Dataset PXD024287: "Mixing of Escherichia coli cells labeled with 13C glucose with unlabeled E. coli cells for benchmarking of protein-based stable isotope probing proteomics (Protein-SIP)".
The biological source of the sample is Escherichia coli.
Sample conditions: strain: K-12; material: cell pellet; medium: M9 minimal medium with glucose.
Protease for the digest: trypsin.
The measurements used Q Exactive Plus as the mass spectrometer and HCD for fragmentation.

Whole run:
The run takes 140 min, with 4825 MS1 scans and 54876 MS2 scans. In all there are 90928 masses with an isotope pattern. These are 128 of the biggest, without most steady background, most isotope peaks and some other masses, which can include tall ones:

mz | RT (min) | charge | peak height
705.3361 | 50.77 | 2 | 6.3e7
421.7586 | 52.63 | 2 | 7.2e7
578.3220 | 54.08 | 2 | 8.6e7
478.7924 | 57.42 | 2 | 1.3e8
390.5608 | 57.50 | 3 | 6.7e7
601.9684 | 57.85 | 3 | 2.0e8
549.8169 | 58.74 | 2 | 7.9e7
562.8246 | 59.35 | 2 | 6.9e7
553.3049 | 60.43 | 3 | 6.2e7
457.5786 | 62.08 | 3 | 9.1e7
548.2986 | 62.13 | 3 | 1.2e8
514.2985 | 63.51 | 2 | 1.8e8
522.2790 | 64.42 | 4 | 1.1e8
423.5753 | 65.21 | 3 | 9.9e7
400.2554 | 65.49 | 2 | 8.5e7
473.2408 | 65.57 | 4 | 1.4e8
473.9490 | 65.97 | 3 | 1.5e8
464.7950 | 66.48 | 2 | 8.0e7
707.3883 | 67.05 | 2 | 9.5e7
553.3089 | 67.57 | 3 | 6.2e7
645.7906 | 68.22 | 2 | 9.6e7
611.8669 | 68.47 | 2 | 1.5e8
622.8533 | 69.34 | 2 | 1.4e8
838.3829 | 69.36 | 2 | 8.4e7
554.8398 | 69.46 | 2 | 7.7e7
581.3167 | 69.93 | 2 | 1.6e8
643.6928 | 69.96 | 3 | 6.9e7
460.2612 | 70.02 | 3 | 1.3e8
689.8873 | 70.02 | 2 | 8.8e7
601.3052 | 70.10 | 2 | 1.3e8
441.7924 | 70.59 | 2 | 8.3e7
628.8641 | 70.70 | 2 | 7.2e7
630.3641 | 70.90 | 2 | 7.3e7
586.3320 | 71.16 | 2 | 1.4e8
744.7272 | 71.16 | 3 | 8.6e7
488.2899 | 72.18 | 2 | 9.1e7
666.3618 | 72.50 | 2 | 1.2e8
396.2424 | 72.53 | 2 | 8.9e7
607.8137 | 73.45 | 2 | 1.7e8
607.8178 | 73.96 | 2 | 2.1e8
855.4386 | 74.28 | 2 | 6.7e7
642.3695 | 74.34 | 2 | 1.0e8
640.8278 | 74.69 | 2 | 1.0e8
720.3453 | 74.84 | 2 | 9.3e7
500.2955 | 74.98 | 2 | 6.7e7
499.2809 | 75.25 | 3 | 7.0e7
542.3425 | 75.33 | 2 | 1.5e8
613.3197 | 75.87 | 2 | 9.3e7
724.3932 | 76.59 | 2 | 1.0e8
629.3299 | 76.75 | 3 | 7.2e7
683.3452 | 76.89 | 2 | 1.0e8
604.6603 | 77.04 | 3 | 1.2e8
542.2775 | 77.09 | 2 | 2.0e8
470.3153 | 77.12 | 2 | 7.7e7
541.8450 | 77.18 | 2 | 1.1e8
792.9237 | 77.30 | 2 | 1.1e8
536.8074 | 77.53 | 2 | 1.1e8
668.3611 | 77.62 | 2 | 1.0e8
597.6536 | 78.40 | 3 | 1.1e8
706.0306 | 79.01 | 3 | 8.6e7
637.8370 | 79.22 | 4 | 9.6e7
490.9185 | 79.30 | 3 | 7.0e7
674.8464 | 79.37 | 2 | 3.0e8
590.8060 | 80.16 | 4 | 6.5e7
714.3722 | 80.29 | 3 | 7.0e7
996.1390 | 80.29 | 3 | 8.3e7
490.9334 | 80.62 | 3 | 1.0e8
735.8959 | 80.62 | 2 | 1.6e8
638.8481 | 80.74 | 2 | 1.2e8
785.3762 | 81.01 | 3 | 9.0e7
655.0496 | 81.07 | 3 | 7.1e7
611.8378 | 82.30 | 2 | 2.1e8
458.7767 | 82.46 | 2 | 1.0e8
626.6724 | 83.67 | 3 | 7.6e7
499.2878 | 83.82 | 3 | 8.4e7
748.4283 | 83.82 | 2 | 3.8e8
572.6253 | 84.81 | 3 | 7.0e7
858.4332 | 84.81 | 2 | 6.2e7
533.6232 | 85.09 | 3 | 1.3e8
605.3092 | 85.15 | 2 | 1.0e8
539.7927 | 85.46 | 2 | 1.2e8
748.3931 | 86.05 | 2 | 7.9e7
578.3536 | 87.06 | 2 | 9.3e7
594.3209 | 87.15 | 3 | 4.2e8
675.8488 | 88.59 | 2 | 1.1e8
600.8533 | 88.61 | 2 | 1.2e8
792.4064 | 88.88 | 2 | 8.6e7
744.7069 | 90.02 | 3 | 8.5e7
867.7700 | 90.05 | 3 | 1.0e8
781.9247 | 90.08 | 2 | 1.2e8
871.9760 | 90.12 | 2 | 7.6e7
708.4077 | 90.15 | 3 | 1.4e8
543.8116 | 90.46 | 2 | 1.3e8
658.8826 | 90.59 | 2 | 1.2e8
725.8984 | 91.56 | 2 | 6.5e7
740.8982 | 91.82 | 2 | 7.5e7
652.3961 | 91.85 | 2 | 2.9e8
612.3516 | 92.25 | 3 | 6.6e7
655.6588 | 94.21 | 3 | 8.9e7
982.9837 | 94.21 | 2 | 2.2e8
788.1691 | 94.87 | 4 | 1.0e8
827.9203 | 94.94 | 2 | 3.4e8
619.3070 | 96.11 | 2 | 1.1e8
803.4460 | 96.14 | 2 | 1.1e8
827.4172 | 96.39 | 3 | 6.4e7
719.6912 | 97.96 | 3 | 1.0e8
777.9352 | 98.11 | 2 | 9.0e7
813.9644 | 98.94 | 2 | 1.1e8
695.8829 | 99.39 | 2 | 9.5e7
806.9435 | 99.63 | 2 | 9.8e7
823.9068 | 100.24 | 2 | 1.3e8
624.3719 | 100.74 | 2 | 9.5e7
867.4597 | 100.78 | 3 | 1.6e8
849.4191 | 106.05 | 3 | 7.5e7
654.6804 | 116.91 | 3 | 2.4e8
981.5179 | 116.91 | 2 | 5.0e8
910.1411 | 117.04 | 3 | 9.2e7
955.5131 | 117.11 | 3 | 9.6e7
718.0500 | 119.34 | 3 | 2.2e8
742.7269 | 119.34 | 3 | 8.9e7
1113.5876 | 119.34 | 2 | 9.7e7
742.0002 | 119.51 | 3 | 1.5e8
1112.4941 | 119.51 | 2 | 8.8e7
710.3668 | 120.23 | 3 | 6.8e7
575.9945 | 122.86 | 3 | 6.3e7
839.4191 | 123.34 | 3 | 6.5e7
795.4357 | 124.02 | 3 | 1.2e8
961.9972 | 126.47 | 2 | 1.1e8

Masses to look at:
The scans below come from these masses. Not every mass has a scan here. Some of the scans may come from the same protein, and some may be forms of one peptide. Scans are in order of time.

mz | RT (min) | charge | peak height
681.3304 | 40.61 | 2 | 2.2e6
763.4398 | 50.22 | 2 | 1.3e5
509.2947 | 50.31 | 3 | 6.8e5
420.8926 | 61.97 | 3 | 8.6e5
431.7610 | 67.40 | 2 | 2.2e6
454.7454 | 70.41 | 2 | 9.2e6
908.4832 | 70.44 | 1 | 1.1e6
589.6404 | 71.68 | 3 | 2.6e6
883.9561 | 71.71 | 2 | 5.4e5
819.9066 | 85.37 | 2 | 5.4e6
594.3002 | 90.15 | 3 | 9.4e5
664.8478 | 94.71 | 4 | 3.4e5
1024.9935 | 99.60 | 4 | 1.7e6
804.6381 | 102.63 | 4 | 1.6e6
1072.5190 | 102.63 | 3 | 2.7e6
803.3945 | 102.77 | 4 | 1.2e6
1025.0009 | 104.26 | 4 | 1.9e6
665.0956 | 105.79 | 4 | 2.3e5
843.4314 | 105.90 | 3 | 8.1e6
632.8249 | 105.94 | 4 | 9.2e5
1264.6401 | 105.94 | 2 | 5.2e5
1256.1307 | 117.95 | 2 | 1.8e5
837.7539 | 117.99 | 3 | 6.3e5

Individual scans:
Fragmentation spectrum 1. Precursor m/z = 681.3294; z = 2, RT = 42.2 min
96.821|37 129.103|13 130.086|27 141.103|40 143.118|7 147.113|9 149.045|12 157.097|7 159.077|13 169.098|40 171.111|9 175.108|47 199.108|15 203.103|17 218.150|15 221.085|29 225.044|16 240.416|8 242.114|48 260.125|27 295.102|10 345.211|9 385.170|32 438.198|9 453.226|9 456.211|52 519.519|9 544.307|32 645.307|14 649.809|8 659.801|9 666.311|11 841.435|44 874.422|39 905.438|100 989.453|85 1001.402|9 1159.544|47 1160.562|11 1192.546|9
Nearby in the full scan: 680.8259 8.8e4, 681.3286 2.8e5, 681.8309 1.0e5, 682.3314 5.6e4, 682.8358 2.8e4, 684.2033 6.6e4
Possible sequences:
  TTGLDSDQGPTAAK (confidence 99%)
Peak labels: [(129.10, "y1-H2O"), (130.09, "y1-NH3"), (147.11, "y1"), (175.11, "a2"), (203.10, "b2"), (218.15, "y2"), (242.11, "b3-H2O"), (260.13, "b3"), (544.31, "y6"), (874.42, "y9"), (989.45, "y10"), (1159.54, "y12")]

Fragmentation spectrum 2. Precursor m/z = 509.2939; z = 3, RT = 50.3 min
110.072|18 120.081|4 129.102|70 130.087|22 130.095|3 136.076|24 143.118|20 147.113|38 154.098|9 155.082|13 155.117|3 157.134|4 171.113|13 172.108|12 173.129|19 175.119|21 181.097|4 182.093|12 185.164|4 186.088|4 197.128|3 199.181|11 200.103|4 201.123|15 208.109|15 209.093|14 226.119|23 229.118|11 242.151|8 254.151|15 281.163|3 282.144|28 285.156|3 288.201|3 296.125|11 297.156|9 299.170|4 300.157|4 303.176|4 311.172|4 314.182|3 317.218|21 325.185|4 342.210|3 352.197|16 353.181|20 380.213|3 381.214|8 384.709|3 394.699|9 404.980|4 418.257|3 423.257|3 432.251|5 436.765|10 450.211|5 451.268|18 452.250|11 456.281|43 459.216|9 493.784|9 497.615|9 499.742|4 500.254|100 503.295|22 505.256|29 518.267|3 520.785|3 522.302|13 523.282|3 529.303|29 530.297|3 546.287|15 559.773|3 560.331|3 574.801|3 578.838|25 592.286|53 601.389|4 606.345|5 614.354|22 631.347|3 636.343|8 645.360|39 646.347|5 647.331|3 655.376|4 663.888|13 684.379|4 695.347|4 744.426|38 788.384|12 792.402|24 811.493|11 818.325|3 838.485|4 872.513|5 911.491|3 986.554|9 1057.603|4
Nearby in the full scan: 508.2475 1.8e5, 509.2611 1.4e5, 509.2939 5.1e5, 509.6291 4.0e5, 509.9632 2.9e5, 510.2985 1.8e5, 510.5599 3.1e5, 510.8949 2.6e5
Possible sequences:
  QAVAVANKVVNDGIK (confidence 99%)
Peak labels: [(129.10, "y1-H2O"), (130.09, "y1-NH3"), (147.11, "y1"), (172.11, "a2"), (182.09, "b2-H2O"), (200.10, "b2"), (242.15, "int(AVA)"), (281.16, "b3-H2O"), (282.14, "b3-NH3"), (285.16, "int(VAN)"), (299.17, "b3"), (314.18, "y6-H2O(2+)"), (317.22, "y3"), (352.20, "b4-H2O"), (353.18, "b4-NH3"), (432.25, "y4"), (436.77, "y8(2+)"), (451.27, "b5-H2O"), (452.25, "b5-NH3"), (493.78, "y9(2+)"), (503.30, "precursor-H2O(3+)"), (520.79, "y10-NH3(2+)"), (522.30, "b6-H2O"), (523.28, "b6-NH3"), (529.30, "y10(2+)"), (546.29, "y5"), (578.84, "y11(2+)"), (614.35, "y12(2+)"), (636.34, "b7-H2O"), (645.36, "y6"), (655.38, "y13-NH3(2+)"), (663.89, "y13(2+)"), (744.43, "y7"), (872.51, "y8"), (986.55, "y9"), (1057.60, "y10")]

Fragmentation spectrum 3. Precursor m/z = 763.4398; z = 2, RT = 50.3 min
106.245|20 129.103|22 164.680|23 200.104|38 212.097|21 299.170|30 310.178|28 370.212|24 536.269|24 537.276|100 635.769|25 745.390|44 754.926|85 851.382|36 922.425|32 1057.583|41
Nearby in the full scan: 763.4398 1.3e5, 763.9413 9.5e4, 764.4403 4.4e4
Same neutral mass as scan 2, at another charge and at about the same time. Shared peaks include scan 2's b2, b3 and y10.
Possible sequences:
  QAVAVANKVVNDGIK (confidence 90%)
Peak labels: [(129.10, "y1-H2O"), (200.10, "b2"), (299.17, "b3"), (370.21, "b4"), (754.93, "precursor-NH3(2+)"), (1057.58, "y10")]

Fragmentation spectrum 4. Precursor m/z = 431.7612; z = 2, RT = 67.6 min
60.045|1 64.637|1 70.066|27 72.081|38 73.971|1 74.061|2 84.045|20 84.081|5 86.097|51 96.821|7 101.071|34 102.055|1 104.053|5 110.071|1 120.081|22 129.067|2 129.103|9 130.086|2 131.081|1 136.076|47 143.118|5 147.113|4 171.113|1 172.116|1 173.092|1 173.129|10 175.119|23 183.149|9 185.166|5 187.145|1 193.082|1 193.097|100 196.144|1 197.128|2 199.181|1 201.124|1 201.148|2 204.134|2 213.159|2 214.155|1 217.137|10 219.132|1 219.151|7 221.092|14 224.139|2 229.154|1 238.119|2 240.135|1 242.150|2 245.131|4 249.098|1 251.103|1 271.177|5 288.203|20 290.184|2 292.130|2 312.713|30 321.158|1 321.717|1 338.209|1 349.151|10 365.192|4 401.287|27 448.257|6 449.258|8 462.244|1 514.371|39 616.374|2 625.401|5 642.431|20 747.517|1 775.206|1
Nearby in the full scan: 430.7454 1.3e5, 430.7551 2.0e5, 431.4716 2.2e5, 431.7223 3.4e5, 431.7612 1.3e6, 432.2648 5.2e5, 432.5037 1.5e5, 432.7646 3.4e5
Possible sequences:
  GYQLILR (confidence 99%)
Peak labels: [(84.05, "imm Q-NH3"), (86.10, "imm L/I"), (101.07, "imm Q"), (136.08, "imm Y"), (175.12, "y1"), (193.10, "a2"), (214.16, "int(QL-CO)"), (221.09, "b2"), (242.15, "int(QL)"), (271.18, "y2-NH3"), (288.20, "y2"), (292.13, "int(YQ)"), (321.16, "a3"), (321.72, "y5(2+)"), (349.15, "b3"), (401.29, "y3"), (514.37, "y4"), (625.40, "y5-NH3"), (642.43, "y5")]

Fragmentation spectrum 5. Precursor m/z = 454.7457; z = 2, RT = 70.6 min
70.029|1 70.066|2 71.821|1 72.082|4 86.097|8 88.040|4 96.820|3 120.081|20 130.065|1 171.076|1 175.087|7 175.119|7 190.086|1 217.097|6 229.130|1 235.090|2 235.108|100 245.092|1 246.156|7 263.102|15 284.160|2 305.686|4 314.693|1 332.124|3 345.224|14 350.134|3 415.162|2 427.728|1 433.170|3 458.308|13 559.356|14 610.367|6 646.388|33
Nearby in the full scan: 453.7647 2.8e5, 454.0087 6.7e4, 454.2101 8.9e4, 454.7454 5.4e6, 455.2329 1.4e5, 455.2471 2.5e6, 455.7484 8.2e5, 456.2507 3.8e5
Possible sequences:
  DFSTLVAR (confidence 99%)
Peak labels: [(72.08, "imm V"), (86.10, "imm L/I"), (88.04, "a1"), (120.08, "imm F"), (175.12, "y1"), (229.13, "y2-NH3"), (235.11, "a2"), (245.09, "b2-H2O"), (246.16, "y2"), (263.10, "b2"), (314.69, "y6-H2O(2+)"), (332.12, "b3-H2O"), (345.22, "y3"), (350.13, "b3"), (433.17, "b4-H2O"), (458.31, "y4"), (559.36, "y5"), (646.39, "y6")]

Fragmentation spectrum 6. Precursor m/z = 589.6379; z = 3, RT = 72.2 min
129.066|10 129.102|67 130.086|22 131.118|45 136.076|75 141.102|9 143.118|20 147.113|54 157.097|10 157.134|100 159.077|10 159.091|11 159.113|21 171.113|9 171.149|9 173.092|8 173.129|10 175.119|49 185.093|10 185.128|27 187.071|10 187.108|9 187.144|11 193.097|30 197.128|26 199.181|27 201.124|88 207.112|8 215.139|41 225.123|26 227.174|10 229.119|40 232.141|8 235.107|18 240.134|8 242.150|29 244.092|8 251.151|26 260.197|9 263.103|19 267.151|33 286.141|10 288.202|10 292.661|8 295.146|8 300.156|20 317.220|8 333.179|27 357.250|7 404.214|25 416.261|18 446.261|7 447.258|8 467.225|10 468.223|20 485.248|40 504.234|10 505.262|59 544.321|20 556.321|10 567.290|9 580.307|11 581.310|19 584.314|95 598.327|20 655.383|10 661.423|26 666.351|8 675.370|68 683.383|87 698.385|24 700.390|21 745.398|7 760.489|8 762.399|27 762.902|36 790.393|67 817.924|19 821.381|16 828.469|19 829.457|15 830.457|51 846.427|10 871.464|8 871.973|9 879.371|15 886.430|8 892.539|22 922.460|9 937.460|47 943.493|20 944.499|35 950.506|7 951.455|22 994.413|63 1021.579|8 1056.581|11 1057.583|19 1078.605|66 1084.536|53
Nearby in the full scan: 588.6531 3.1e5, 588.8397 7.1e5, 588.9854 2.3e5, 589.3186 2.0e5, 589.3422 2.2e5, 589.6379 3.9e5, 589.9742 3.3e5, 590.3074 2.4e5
Possible sequences:
  KGNANVVFFDGITAGEK (confidence 99%)
Peak labels: [(129.10, "y1-H2O"), (130.09, "y1-NH3"), (147.11, "y1"), (286.14, "int(DGI)"), (292.66, "b6(2+)"), (333.18, "y3"), (404.21, "y4"), (468.22, "b5-NH3"), (485.25, "b5"), (505.26, "y5"), (556.32, "a6"), (567.29, "b6-NH3"), (584.31, "b6"), (666.35, "b7-NH3"), (675.37, "y7"), (683.38, "b7"), (790.39, "y8"), (830.46, "b8"), (937.46, "y9"), (1084.54, "y10")]

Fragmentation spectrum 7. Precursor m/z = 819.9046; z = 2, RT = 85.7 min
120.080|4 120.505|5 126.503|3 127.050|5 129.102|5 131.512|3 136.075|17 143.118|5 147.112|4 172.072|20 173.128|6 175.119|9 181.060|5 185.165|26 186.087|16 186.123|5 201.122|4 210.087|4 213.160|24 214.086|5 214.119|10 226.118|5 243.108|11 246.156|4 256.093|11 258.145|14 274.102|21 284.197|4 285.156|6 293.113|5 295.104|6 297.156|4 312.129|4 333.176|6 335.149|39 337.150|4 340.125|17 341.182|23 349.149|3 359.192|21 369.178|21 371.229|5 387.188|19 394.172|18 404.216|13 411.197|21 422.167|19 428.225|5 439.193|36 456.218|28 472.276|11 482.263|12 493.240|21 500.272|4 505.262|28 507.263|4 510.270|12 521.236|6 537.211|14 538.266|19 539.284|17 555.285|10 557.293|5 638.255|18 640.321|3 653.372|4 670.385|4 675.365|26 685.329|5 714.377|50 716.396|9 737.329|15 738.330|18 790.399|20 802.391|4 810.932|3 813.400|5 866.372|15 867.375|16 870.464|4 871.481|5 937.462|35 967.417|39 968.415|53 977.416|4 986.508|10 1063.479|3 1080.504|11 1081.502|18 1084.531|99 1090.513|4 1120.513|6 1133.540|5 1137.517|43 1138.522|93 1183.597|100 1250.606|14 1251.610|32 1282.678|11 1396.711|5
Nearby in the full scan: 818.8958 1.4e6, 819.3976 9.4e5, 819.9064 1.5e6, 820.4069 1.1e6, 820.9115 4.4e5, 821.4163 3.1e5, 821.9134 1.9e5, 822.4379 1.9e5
Compared with scan 6, the neutral mass is about 128.10 Da lighter. Recurring here: scan 6's y1, y3, y4, y5, y7, y8, y9 and y10. Shifted by that mass: that scan's b6 to 456.22 (b5 here), b7 to 555.29 (b6 here).
Possible sequences:
  GNANVVFFDGITAGEK (confidence 90%)
Peak labels: [(120.08, "imm F"), (129.10, "y1-H2O"), (147.11, "y1"), (172.07, "b2"), (243.11, "b3"), (258.15, "y2-H2O"), (285.16, "int(ANV)"), (333.18, "y3"), (340.13, "b4-NH3"), (387.19, "y4-NH3"), (404.22, "y4"), (428.23, "a5"), (439.19, "b5-NH3"), (456.22, "b5"), (505.26, "y5"), (538.27, "b6-NH3"), (555.29, "b6"), (675.37, "y7"), (685.33, "b7-NH3"), (790.40, "y8"), (937.46, "y9"), (1084.53, "y10"), (1183.60, "y11"), (1282.68, "y12"), (1396.71, "y13")]

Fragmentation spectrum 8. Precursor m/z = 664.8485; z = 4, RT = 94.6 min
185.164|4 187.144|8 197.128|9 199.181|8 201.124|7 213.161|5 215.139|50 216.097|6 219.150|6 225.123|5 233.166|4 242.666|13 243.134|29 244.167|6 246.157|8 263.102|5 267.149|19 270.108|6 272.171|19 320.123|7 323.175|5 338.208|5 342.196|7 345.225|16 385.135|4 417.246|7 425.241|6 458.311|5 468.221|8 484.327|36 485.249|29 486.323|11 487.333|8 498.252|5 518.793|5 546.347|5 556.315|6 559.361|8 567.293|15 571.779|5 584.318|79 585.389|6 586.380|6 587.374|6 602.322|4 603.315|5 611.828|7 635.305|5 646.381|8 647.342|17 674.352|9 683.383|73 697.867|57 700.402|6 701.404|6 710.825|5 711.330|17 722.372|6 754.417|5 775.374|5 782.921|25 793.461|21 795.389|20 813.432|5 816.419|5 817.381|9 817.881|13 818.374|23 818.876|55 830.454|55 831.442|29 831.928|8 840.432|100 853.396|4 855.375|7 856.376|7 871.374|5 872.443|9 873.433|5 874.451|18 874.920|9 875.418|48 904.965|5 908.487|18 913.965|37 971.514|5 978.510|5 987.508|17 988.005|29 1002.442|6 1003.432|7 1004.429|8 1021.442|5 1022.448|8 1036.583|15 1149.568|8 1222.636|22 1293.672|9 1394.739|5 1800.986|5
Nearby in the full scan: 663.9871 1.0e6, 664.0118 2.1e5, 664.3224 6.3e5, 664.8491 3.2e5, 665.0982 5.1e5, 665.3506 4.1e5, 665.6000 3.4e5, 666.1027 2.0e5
Against scan 6, the neutral mass is about 889.47 Da heavier. Shared peaks include that scan's b5, b6, b7 and b8. Moved by the same mass: that scan's y1 to 1036.58 (y9 here), y3 to 1222.64 (y11 here), y4 to 1293.67 (y12 here), y5 to 1394.74 (y13 here).
Possible sequences:
  KGNANVVFFDGITAGEKDFSTLVAR (confidence 99%)
Peak labels: [(185.16, "int(LV-CO)"), (187.14, "int(IT-CO)"), (197.13, "int(IT-H2O)"), (213.16, "int(LV)"), (215.14, "int(IT)"), (246.16, "y2"), (263.10, "int(FD)"), (272.17, "a3"), (320.12, "int(FDG)"), (342.20, "b7(2+)"), (345.23, "y3"), (458.31, "y4"), (468.22, "b5-NH3"), (485.25, "b5"), (518.79, "y9(2+)"), (559.36, "y5"), (567.29, "b6-NH3"), (584.32, "b6"), (603.32, "y11-NH3(2+)"), (611.83, "y11(2+)"), (646.38, "y6"), (647.34, "y12(2+)"), (683.38, "b7"), (697.87, "y13(2+)"), (754.42, "y14(2+)"), (782.92, "y15(2+)"), (793.46, "y7"), (813.43, "b8-NH3"), (830.45, "b8"), (831.44, "y16-H2O(2+)"), (831.93, "y16-NH3(2+)"), (840.43, "y16(2+)"), (904.97, "y17-H2O(2+)"), (908.49, "y8"), (913.97, "y17(2+)"), (978.51, "y18-H2O(2+)"), (987.51, "y18(2+)"), (988.01, "y18(2+) 13C"), (1036.58, "y9"), (1149.57, "b11"), (1222.64, "y11"), (1293.67, "y12"), (1394.74, "y13")]

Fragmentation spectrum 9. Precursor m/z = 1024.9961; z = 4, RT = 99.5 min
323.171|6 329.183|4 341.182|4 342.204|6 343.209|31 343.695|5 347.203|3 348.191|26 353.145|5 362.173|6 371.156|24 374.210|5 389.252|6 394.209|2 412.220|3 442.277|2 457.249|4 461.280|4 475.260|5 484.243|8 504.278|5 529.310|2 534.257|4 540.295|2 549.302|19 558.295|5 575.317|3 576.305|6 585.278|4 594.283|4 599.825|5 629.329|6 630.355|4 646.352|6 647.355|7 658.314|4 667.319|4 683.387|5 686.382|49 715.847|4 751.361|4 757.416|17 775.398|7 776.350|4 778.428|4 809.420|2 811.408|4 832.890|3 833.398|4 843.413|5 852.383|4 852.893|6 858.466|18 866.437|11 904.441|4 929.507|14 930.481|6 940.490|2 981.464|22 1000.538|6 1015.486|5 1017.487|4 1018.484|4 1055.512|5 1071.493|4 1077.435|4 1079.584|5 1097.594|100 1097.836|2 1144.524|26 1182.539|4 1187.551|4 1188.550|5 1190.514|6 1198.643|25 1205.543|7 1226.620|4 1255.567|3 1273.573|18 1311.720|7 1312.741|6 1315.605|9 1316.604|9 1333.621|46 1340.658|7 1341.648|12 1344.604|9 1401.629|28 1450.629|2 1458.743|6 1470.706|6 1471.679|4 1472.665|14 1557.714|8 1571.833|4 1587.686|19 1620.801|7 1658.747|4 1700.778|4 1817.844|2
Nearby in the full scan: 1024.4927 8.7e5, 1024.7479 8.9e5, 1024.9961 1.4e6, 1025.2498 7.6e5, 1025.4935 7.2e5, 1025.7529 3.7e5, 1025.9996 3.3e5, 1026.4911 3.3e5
Possible sequences:
  YVIGHLC[Carbamidomethyl]SSSTQPASDIYEDEGILM[Oxidation]ITPAATAPELTAR via the M+3 peak (confidence 99%)
Peak labels: [(341.18, "int(TPAA)"), (343.70, "y6(2+)"), (347.20, "y3"), (362.17, "int(M[Oxidation]IT)"), (371.16, "int(PASD)"), (374.21, "int(ILM[Oxidation])"), (412.22, "int(PAATA)"), (442.28, "y4-H2O"), (475.26, "int(LM[Oxidation]IT)"), (484.24, "int(PASDI)"), (540.30, "y11-H2O(2+)"), (549.30, "y11(2+)"), (594.28, "b11-H2O(2+)"), (599.83, "y12(2+)"), (647.36, "y13-H2O(2+)"), (658.31, "b12-H2O(2+)"), (667.32, "b12(2+)"), (683.39, "b6"), (686.38, "y6"), (715.85, "b13(2+)"), (751.36, "b14(2+)"), (757.42, "y7"), (843.41, "b7"), (852.38, "b16(2+)"), (852.89, "b16(2+) 13C"), (858.47, "y8"), (929.51, "y9"), (981.46, "b18-H2O(2+)"), (1000.54, "y10"), (1017.49, "b9"), (1018.48, "b9 13C"), (1079.58, "y11-H2O"), (1097.59, "y11"), (1187.55, "b11-H2O"), (1188.55, "b11-H2O 13C"), (1198.64, "y12"), (1205.54, "b11"), (1311.72, "y13"), (1315.61, "b12-H2O"), (1316.60, "b12-NH3"), (1333.62, "b12"), (1458.74, "y14"), (1571.83, "y15"), (1817.84, "b34(2+)")]

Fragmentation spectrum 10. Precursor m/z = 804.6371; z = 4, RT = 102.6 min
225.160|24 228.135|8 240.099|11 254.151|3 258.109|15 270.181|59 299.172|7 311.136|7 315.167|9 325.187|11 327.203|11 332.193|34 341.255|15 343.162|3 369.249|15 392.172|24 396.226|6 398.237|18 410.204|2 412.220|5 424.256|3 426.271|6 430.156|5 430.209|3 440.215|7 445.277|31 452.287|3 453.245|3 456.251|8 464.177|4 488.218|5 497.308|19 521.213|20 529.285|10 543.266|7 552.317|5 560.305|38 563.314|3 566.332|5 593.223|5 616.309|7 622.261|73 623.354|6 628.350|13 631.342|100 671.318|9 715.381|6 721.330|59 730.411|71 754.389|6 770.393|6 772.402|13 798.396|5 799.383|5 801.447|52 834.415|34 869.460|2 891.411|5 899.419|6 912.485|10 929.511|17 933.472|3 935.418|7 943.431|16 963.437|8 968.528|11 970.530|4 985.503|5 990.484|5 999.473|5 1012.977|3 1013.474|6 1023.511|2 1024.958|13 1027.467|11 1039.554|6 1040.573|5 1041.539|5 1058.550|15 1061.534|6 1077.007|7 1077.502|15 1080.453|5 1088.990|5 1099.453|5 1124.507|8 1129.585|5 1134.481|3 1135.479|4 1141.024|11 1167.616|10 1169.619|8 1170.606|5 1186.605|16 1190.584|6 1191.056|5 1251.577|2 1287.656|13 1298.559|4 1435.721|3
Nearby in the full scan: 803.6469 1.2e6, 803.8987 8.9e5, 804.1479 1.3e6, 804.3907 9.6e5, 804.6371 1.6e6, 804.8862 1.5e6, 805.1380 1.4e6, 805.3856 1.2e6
Possible sequences:
  VAVVGAMSGPVAQYGDQEFTGAEQAVADINAK with a sodium ion in place of a proton (+21.982 Da); the site is not settled (confidence 90%)
Peak labels: [(228.14, "int(IN)"), (240.10, "int(EQ-H2O)"), (254.15, "int(GPV)"), (258.11, "int(EQ)"), (270.18, "b3"), (299.17, "int(VAQ)"), (315.17, "y3-NH3"), (325.19, "int(GPVA)"), (327.20, "int(AVVG)"), (332.19, "y3"), (341.26, "a4"), (343.16, "int(DIN)"), (369.25, "b4"), (396.23, "int(PVAQ)"), (426.27, "b5"), (445.28, "y4"), (456.25, "y9-H2O(2+)"), (464.18, "int(QYGD)"), (497.31, "b6"), (560.31, "y5"), (616.31, "int(PVAQYG)"), (628.35, "b7"), (631.34, "y6"), (715.38, "b8"), (730.41, "y7"), (754.39, "b9-H2O"), (772.40, "b9"), (801.45, "y8"), (869.46, "b10"), (912.49, "y9-NH3"), (929.51, "y9"), (943.43, "y18(2+)"), (968.53, "b11"), (1024.96, "y19(2+)"), (1039.55, "b12"), (1058.55, "y10"), (1088.99, "y20(2+)"), (1124.51, "y21(2+)"), (1129.59, "y11"), (1167.62, "b13"), (1186.61, "y12"), (1287.66, "y13")]

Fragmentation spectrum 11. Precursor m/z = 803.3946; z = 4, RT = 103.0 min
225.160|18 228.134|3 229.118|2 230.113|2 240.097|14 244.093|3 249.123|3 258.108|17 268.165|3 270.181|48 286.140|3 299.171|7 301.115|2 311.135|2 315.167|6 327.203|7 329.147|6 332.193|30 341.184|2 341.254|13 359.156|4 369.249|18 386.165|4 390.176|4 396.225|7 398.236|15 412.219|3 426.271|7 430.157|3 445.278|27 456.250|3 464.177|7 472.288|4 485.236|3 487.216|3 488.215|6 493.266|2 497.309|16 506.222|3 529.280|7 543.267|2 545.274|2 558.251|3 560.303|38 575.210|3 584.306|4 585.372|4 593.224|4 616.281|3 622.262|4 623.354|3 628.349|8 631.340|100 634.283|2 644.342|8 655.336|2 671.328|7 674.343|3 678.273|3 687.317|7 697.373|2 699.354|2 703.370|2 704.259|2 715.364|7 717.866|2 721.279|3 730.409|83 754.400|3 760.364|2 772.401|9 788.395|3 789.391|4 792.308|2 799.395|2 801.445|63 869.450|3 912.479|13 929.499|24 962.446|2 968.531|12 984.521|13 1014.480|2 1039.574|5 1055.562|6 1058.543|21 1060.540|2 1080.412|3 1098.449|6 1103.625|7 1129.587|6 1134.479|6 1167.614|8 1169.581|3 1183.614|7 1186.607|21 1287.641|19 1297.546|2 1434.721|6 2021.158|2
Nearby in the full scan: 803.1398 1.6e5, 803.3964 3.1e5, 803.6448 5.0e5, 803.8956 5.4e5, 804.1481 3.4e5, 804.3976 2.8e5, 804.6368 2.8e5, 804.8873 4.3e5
Possible sequences:
  VAVVGAM[Oxidation]SGPVAQYGDQEFTGAEQAVADINAK via the M+1 peak (confidence 55%)
  VAVVGAMSGP[Oxidation]VAQYGDQEFTGAEQAVADINAK via the M+1 peak (confidence 40%)
Too few site-determining ions to place the modification firmly.
Peak labels under the best match: [(228.13, "int(IN)"), (229.12, "int(DI)"), (230.11, "int(TGA)"), (240.10, "int(QE-H2O)"), (244.09, "int(DQ)"), (249.12, "int(FT)"), (258.11, "int(QE)"), (268.17, "int(PVA)"), (270.18, "b3"), (286.14, "int(VAD)"), (299.17, "int(VAQ)"), (301.12, "int(GDQ)"), (311.14, "int(AEQ-H2O)"), (315.17, "y3-NH3"), (327.20, "int(AVVG)"), (329.15, "int(AEQ)"), (332.19, "y3"), (341.18, "int(SGPV)"), (341.25, "a4"), (359.16, "int(TGAE)"), (369.25, "b4"), (386.17, "int(GAEQ)"), (396.23, "int(PVAQ)"), (426.27, "b5"), (430.16, "int(GDQE)"), (445.28, "y4"), (456.25, "y9-H2O(2+)"), (464.18, "int(QYGD)"), (497.31, "b6"), (506.22, "int(QEFT)"), (560.30, "y5"), (631.34, "y6"), (644.34, "b7"), (717.87, "y14(2+)"), (730.41, "y7"), (788.40, "b9"), (789.39, "b9 13C"), (801.45, "y8"), (912.48, "y9-NH3"), (929.50, "y9"), (984.52, "b11"), (1055.56, "b12"), (1058.54, "y10"), (1129.59, "y11"), (1169.58, "y12-NH3"), (1183.61, "b13"), (1186.61, "y12"), (1287.64, "y13"), (1434.72, "y14")]

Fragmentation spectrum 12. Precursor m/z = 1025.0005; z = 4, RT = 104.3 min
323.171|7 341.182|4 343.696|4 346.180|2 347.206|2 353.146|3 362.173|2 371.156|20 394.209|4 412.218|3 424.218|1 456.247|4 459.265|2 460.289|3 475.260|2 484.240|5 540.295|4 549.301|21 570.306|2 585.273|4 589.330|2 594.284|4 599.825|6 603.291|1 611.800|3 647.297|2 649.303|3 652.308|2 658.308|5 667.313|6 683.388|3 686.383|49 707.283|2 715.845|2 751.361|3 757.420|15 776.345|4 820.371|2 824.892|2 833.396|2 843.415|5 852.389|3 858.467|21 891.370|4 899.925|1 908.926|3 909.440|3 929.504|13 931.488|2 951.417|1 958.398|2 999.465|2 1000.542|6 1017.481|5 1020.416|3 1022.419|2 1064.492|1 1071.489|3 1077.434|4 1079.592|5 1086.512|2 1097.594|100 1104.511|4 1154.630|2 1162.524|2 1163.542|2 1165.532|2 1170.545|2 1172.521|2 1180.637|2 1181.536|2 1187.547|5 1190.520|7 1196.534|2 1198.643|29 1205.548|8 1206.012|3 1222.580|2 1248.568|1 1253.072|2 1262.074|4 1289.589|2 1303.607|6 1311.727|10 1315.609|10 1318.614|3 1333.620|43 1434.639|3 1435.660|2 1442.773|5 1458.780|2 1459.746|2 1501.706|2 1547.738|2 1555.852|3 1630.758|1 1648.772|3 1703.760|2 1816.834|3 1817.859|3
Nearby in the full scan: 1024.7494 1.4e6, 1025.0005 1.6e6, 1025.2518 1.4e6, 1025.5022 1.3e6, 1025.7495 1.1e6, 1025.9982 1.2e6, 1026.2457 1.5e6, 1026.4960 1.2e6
Possible sequences:
  YVIGHLC[Carbamidomethyl]SSSTQPASDIYEDEGILM[Oxidation]ITPAATAPELTAR via the M+3 peak (confidence 99%)
Peak labels: [(341.18, "int(TPAA)"), (343.70, "y6(2+)"), (347.21, "y3"), (362.17, "int(M[Oxidation]IT)"), (371.16, "int(PASD)"), (412.22, "int(PAATA)"), (456.25, "y9-H2O(2+)"), (460.29, "y4"), (475.26, "int(LM[Oxidation]IT)"), (484.24, "int(PASDI)"), (540.30, "y11-H2O(2+)"), (549.30, "y11(2+)"), (570.31, "b5"), (589.33, "y5"), (594.28, "b11-H2O(2+)"), (599.83, "y12(2+)"), (603.29, "b11(2+)"), (658.31, "b12-H2O(2+)"), (667.31, "b12(2+)"), (683.39, "b6"), (686.38, "y6"), (715.85, "b13(2+)"), (751.36, "b14(2+)"), (757.42, "y7"), (843.42, "b7"), (852.39, "b16(2+)"), (858.47, "y8"), (899.93, "b17-H2O(2+)"), (908.93, "b17(2+)"), (929.50, "y9"), (999.47, "b9-H2O"), (1000.54, "y10"), (1017.48, "b9"), (1079.59, "y11-H2O"), (1086.51, "b10-H2O"), (1097.59, "y11"), (1104.51, "b10"), (1180.64, "y12-H2O"), (1187.55, "b11-H2O"), (1196.53, "b22-H2O(2+)"), (1198.64, "y12"), (1253.07, "b23-H2O(2+)"), (1262.07, "b23(2+)"), (1311.73, "y13"), (1315.61, "b12-H2O"), (1318.61, "b24(2+)"), (1333.62, "b12"), (1501.71, "b14"), (1547.74, "b28(2+)"), (1703.76, "b16"), (1817.86, "b34(2+)")]

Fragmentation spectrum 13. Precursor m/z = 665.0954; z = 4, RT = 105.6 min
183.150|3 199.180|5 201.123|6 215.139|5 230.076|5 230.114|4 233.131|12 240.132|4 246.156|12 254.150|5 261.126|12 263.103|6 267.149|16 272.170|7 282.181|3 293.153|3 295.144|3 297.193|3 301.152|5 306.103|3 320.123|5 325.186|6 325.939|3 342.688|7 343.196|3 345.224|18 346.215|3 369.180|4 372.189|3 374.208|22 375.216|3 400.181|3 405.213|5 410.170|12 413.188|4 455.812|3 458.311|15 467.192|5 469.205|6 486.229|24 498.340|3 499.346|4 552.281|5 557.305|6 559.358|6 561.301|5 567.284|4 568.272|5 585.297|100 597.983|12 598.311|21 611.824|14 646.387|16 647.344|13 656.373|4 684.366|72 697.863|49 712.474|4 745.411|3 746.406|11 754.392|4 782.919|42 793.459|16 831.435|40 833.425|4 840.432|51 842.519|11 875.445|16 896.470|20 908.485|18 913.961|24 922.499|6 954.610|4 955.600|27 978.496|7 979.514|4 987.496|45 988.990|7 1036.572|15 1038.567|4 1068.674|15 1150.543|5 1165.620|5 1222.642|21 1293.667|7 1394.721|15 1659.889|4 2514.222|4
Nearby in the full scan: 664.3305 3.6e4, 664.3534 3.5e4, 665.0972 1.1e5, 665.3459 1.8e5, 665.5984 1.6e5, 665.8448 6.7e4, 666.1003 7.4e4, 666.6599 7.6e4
Against scan 8, this peptide measures about 0.99 Da heavier. Shared peaks include that scan's y12, y12(2+), y13, y13(2+), y15(2+), y16(2+), y17(2+) and y18(2+). Shifted by that mass, divided by the ion's charge: that scan's b5 to 486.23, b6 to 585.30, b7 to 684.37, b7(2+) to 342.69, b8 to 831.44.
Possible sequences:
  KGN[Deamidated]ANVVFFDGITAGEKDFSTLVAR (confidence 95%)
Peak labels: [(215.14, "int(IT)"), (230.11, "int(TAG)"), (246.16, "y2"), (263.10, "int(FD)"), (267.15, "int(FF-CO)"), (293.15, "b6(2+)"), (295.14, "int(FF)"), (301.15, "b3"), (320.12, "int(FDG)"), (342.69, "b7(2+)"), (343.20, "int(GITA)"), (345.22, "y3"), (346.22, "int(VVF)"), (372.19, "b4"), (400.18, "int(N[Deamidated]ANV)"), (410.17, "int(FFD)"), (458.31, "y4"), (467.19, "int(FFDG)"), (469.21, "b5-NH3"), (486.23, "b5"), (557.31, "a6"), (559.36, "y5"), (567.28, "b6-H2O"), (568.27, "b6-NH3"), (585.30, "b6"), (611.82, "y11(2+)"), (646.39, "y6"), (647.34, "y12(2+)"), (656.37, "a7"), (684.37, "b7"), (697.86, "y13(2+)"), (745.41, "y14-H2O(2+)"), (782.92, "y15(2+)"), (793.46, "y7"), (831.44, "b8"), (840.43, "y16(2+)"), (875.45, "b17(2+)"), (908.49, "y8"), (913.96, "y17(2+)"), (978.50, "b9"), (987.50, "y18(2+)"), (1036.57, "y9"), (1150.54, "b11"), (1165.62, "y10"), (1222.64, "y11"), (1293.67, "y12"), (1394.72, "y13")]

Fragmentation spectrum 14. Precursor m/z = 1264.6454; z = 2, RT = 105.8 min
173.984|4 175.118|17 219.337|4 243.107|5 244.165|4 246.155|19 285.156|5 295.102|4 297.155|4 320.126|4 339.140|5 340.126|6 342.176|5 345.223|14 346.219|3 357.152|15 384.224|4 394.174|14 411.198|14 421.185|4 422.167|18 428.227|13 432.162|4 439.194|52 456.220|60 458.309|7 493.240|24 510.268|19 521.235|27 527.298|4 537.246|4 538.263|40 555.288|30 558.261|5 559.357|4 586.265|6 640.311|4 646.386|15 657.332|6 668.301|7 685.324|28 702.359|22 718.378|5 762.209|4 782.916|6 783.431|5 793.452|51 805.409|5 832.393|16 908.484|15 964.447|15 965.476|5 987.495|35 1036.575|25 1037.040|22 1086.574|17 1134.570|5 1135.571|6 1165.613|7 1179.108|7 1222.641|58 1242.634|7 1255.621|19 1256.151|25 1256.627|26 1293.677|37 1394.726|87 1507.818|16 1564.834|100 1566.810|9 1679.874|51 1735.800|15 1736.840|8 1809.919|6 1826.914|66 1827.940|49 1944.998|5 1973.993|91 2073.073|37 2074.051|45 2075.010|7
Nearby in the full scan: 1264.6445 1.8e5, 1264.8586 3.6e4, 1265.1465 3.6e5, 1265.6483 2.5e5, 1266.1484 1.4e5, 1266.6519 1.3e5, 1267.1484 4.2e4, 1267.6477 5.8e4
Relative to scan 8, the neutral mass is about 128.09 Da lighter. Shared peaks include scan 8's y7, y8, y9, y11, y12, y13, y15(2+) and y18(2+). Shifted by that mass: that scan's b5 to 357.15 (b4 here), b6 to 456.22 (b5 here), b7 to 555.29 (b6 here), b8 to 702.36 (b7 here).
Possible sequences:
  GNANVVFFDGITAGEKDFSTLVAR (confidence 99%)
Peak labels: [(175.12, "y1"), (243.11, "b3"), (246.16, "y2"), (285.16, "int(ANV)"), (320.13, "int(FDG)"), (339.14, "b4-H2O"), (340.13, "b4-NH3"), (345.22, "y3"), (357.15, "b4"), (384.22, "int(ANVV)"), (428.23, "a5"), (439.19, "b5-NH3"), (456.22, "b5"), (458.31, "y4"), (538.26, "b6-NH3"), (555.29, "b6"), (559.36, "y5"), (646.39, "y6"), (685.32, "b7-NH3"), (702.36, "b7"), (782.92, "y15(2+)"), (793.45, "y7"), (832.39, "b8-NH3"), (908.48, "y8"), (964.45, "b9"), (987.50, "y18(2+)"), (1036.58, "y9"), (1037.04, "y19(2+)"), (1086.57, "y20(2+)"), (1134.57, "b11"), (1135.57, "b11 13C"), (1165.61, "y10"), (1179.11, "y22(2+)"), (1222.64, "y11"), (1255.62, "precursor-H2O(2+)"), (1256.15, "precursor-NH3(2+)"), (1293.68, "y12"), (1394.73, "y13"), (1507.82, "y14"), (1564.83, "y15"), (1679.87, "y16"), (1735.80, "b17"), (1809.92, "y17-NH3"), (1826.91, "y17"), (1973.99, "y18"), (2073.07, "y19")]

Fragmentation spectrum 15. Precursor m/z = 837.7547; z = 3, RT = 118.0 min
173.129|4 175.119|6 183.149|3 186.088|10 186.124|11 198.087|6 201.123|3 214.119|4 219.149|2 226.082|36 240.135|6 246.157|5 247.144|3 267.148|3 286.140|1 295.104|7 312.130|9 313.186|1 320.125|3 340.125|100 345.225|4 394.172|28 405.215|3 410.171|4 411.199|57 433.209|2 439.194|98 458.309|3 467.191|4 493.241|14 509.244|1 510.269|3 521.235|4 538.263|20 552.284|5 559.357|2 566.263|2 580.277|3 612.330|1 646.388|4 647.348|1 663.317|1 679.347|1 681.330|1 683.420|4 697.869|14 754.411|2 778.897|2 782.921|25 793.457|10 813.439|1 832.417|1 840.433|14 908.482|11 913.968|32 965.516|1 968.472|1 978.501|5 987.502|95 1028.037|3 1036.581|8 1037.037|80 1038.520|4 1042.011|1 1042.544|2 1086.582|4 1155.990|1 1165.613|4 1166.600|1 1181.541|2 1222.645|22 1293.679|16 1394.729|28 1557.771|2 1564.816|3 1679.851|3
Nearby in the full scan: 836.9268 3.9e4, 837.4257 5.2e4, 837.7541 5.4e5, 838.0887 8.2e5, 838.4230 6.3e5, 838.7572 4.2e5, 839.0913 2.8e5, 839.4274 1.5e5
Relative to scan 14, this peptide measures about 17.03 Da lighter. Shared peaks include scan 14's y10, y11, y12, y13, y15(2+), y16, y18(2+) and y19(2+). Shifted by that mass: that scan's b4 to 340.13, b5 to 439.19, b6 to 538.26.
Possible sequences:
  GN[Ammonia-loss]ANVVFFDGITAGEKDFSTLVAR (confidence 70%)
Peak labels: [(175.12, "y1"), (186.09, "int(AN)"), (186.12, "int(NV-CO)"), (198.09, "a3"), (214.12, "int(NV)"), (219.15, "int(VF-CO)"), (226.08, "b3"), (246.16, "y2"), (247.14, "int(VF)"), (286.14, "int(DGI)"), (312.13, "a4"), (313.19, "int(NVV)"), (320.13, "int(FDG)"), (340.13, "b4"), (345.23, "y3"), (410.17, "int(FFD)"), (411.20, "a5"), (433.21, "int(FDGI)"), (439.19, "b5"), (458.31, "y4"), (467.19, "int(FFDG)"), (510.27, "a6"), (521.24, "b6-NH3"), (538.26, "b6"), (559.36, "y5"), (646.39, "y6"), (647.35, "y12(2+)"), (697.87, "y13(2+)"), (754.41, "y14(2+)"), (782.92, "y15(2+)"), (793.46, "y7"), (840.43, "y16(2+)"), (908.48, "y8"), (913.97, "y17(2+)"), (978.50, "y18-H2O(2+)"), (987.50, "y18(2+)"), (1028.04, "y19-H2O(2+)"), (1036.58, "y9"), (1037.04, "y19(2+)"), (1165.61, "y10"), (1222.65, "y11"), (1293.68, "y12"), (1394.73, "y13"), (1679.85, "y16")]

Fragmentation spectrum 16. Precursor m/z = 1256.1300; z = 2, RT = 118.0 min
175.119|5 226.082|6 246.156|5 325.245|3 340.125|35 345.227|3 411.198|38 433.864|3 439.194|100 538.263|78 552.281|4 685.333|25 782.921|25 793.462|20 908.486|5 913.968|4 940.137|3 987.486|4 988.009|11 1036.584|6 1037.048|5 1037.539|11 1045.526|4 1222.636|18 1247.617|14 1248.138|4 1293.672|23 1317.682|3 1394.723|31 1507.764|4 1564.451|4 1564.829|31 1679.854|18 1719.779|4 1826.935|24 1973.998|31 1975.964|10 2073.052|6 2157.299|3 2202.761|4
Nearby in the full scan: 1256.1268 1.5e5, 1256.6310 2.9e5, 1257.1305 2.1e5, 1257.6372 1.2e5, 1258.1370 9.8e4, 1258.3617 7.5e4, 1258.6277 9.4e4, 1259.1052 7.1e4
Relative to scan 14, the neutral mass is about 17.03 Da lighter. The peaks in common include scan 14's y15, y15(2+), y16, y17, y18, y18(2+), y19 and y19(2+). Moved by the same mass: that scan's b3 to 226.08, b4 to 340.13, b5 to 439.19, b6 to 538.26, b7 to 685.33.
Possible sequences:
  GN[Ammonia-loss]ANVVFFDGITAGEKDFSTLVAR (confidence 65%)
  GNAN[Ammonia-loss]VVFFDGITAGEKDFSTLVAR (confidence 5%)
Too few site-determining ions to place the modification firmly.
Peak labels under the best match: [(175.12, "y1"), (226.08, "b3"), (246.16, "y2"), (340.13, "b4"), (345.23, "y3"), (411.20, "a5"), (439.19, "b5"), (538.26, "b6"), (685.33, "b7"), (782.92, "y15(2+)"), (793.46, "y7"), (908.49, "y8"), (913.97, "y17(2+)"), (987.49, "y18(2+)"), (1036.58, "y9"), (1037.05, "y19(2+)"), (1222.64, "y11"), (1247.62, "precursor-NH3(2+)"), (1293.67, "y12"), (1394.72, "y13"), (1564.83, "y15"), (1679.85, "y16"), (1826.94, "y17"), (1974.00, "y18"), (2073.05, "y19")]

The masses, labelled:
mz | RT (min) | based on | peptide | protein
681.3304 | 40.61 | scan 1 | TTGLDSDQGPTAAK | livJ
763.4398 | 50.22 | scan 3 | QAVAVANKVVNDGIK | livJ
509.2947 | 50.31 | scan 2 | QAVAVANKVVNDGIK | livJ
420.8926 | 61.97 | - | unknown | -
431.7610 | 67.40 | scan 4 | GYQLILR | livJ
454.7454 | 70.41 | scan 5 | DFSTLVAR | livJ
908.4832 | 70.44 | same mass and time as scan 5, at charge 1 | DFSTLVAR | livJ
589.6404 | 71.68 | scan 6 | KGNANVVFFDGITAGEK | livJ
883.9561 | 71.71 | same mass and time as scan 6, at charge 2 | KGNANVVFFDGITAGEK | livJ
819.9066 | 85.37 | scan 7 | GNANVVFFDGITAGEK | livJ
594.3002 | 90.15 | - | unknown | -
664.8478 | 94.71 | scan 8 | KGNANVVFFDGITAGEKDFSTLVAR | livJ
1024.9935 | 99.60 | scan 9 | YVIGHLC[Carbamidomethyl]SSSTQPASDIYEDEGILM[Oxidation]ITPAATAPELTAR via the M+3 peak | livJ
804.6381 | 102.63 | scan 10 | VAVVGAMSGPVAQYGDQEFTGAEQAVADINAK and a sodium ion in place of a proton (+21.982 Da), position not fixed by the fragments | livJ
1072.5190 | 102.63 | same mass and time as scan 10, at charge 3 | VAVVGAMSGPVAQYGDQEFTGAEQAVADINAK with a sodium ion in place of a proton (+21.982 Da); the site is not settled | livJ
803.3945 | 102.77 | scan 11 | VAVVGAM[Oxidation]SGPVAQYGDQEFTGAEQAVADINAK via the M+1 peak (site uncertain) | livJ
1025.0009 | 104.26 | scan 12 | YVIGHLC[Carbamidomethyl]SSSTQPASDIYEDEGILM[Oxidation]ITPAATAPELTAR via the M+3 peak | livJ
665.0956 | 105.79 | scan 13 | KGN[Deamidated]ANVVFFDGITAGEKDFSTLVAR | livJ
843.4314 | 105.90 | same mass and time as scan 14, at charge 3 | GNANVVFFDGITAGEKDFSTLVAR | livJ
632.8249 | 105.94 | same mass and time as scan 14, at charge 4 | GNANVVFFDGITAGEKDFSTLVAR | livJ
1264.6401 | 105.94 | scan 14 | GNANVVFFDGITAGEKDFSTLVAR | livJ
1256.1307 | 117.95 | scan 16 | GN[Ammonia-loss]ANVVFFDGITAGEKDFSTLVAR (uncertain) | livJ, if the peptide is right
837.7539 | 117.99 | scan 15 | GN[Ammonia-loss]ANVVFFDGITAGEKDFSTLVAR (uncertain) | livJ, if the peptide is right

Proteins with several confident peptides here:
- Scans 1, 2, 3, 4, 5, 6, 7, 8, 9, 10, 11, 12, 13 and 14: 10 peptides of Leu/Ile/Val-binding protein (livJ, P0AD98). These scans cover residues 28-59, 80-153 and 187-211 of its 367 residues. Scans 15 and 16 may belong here too.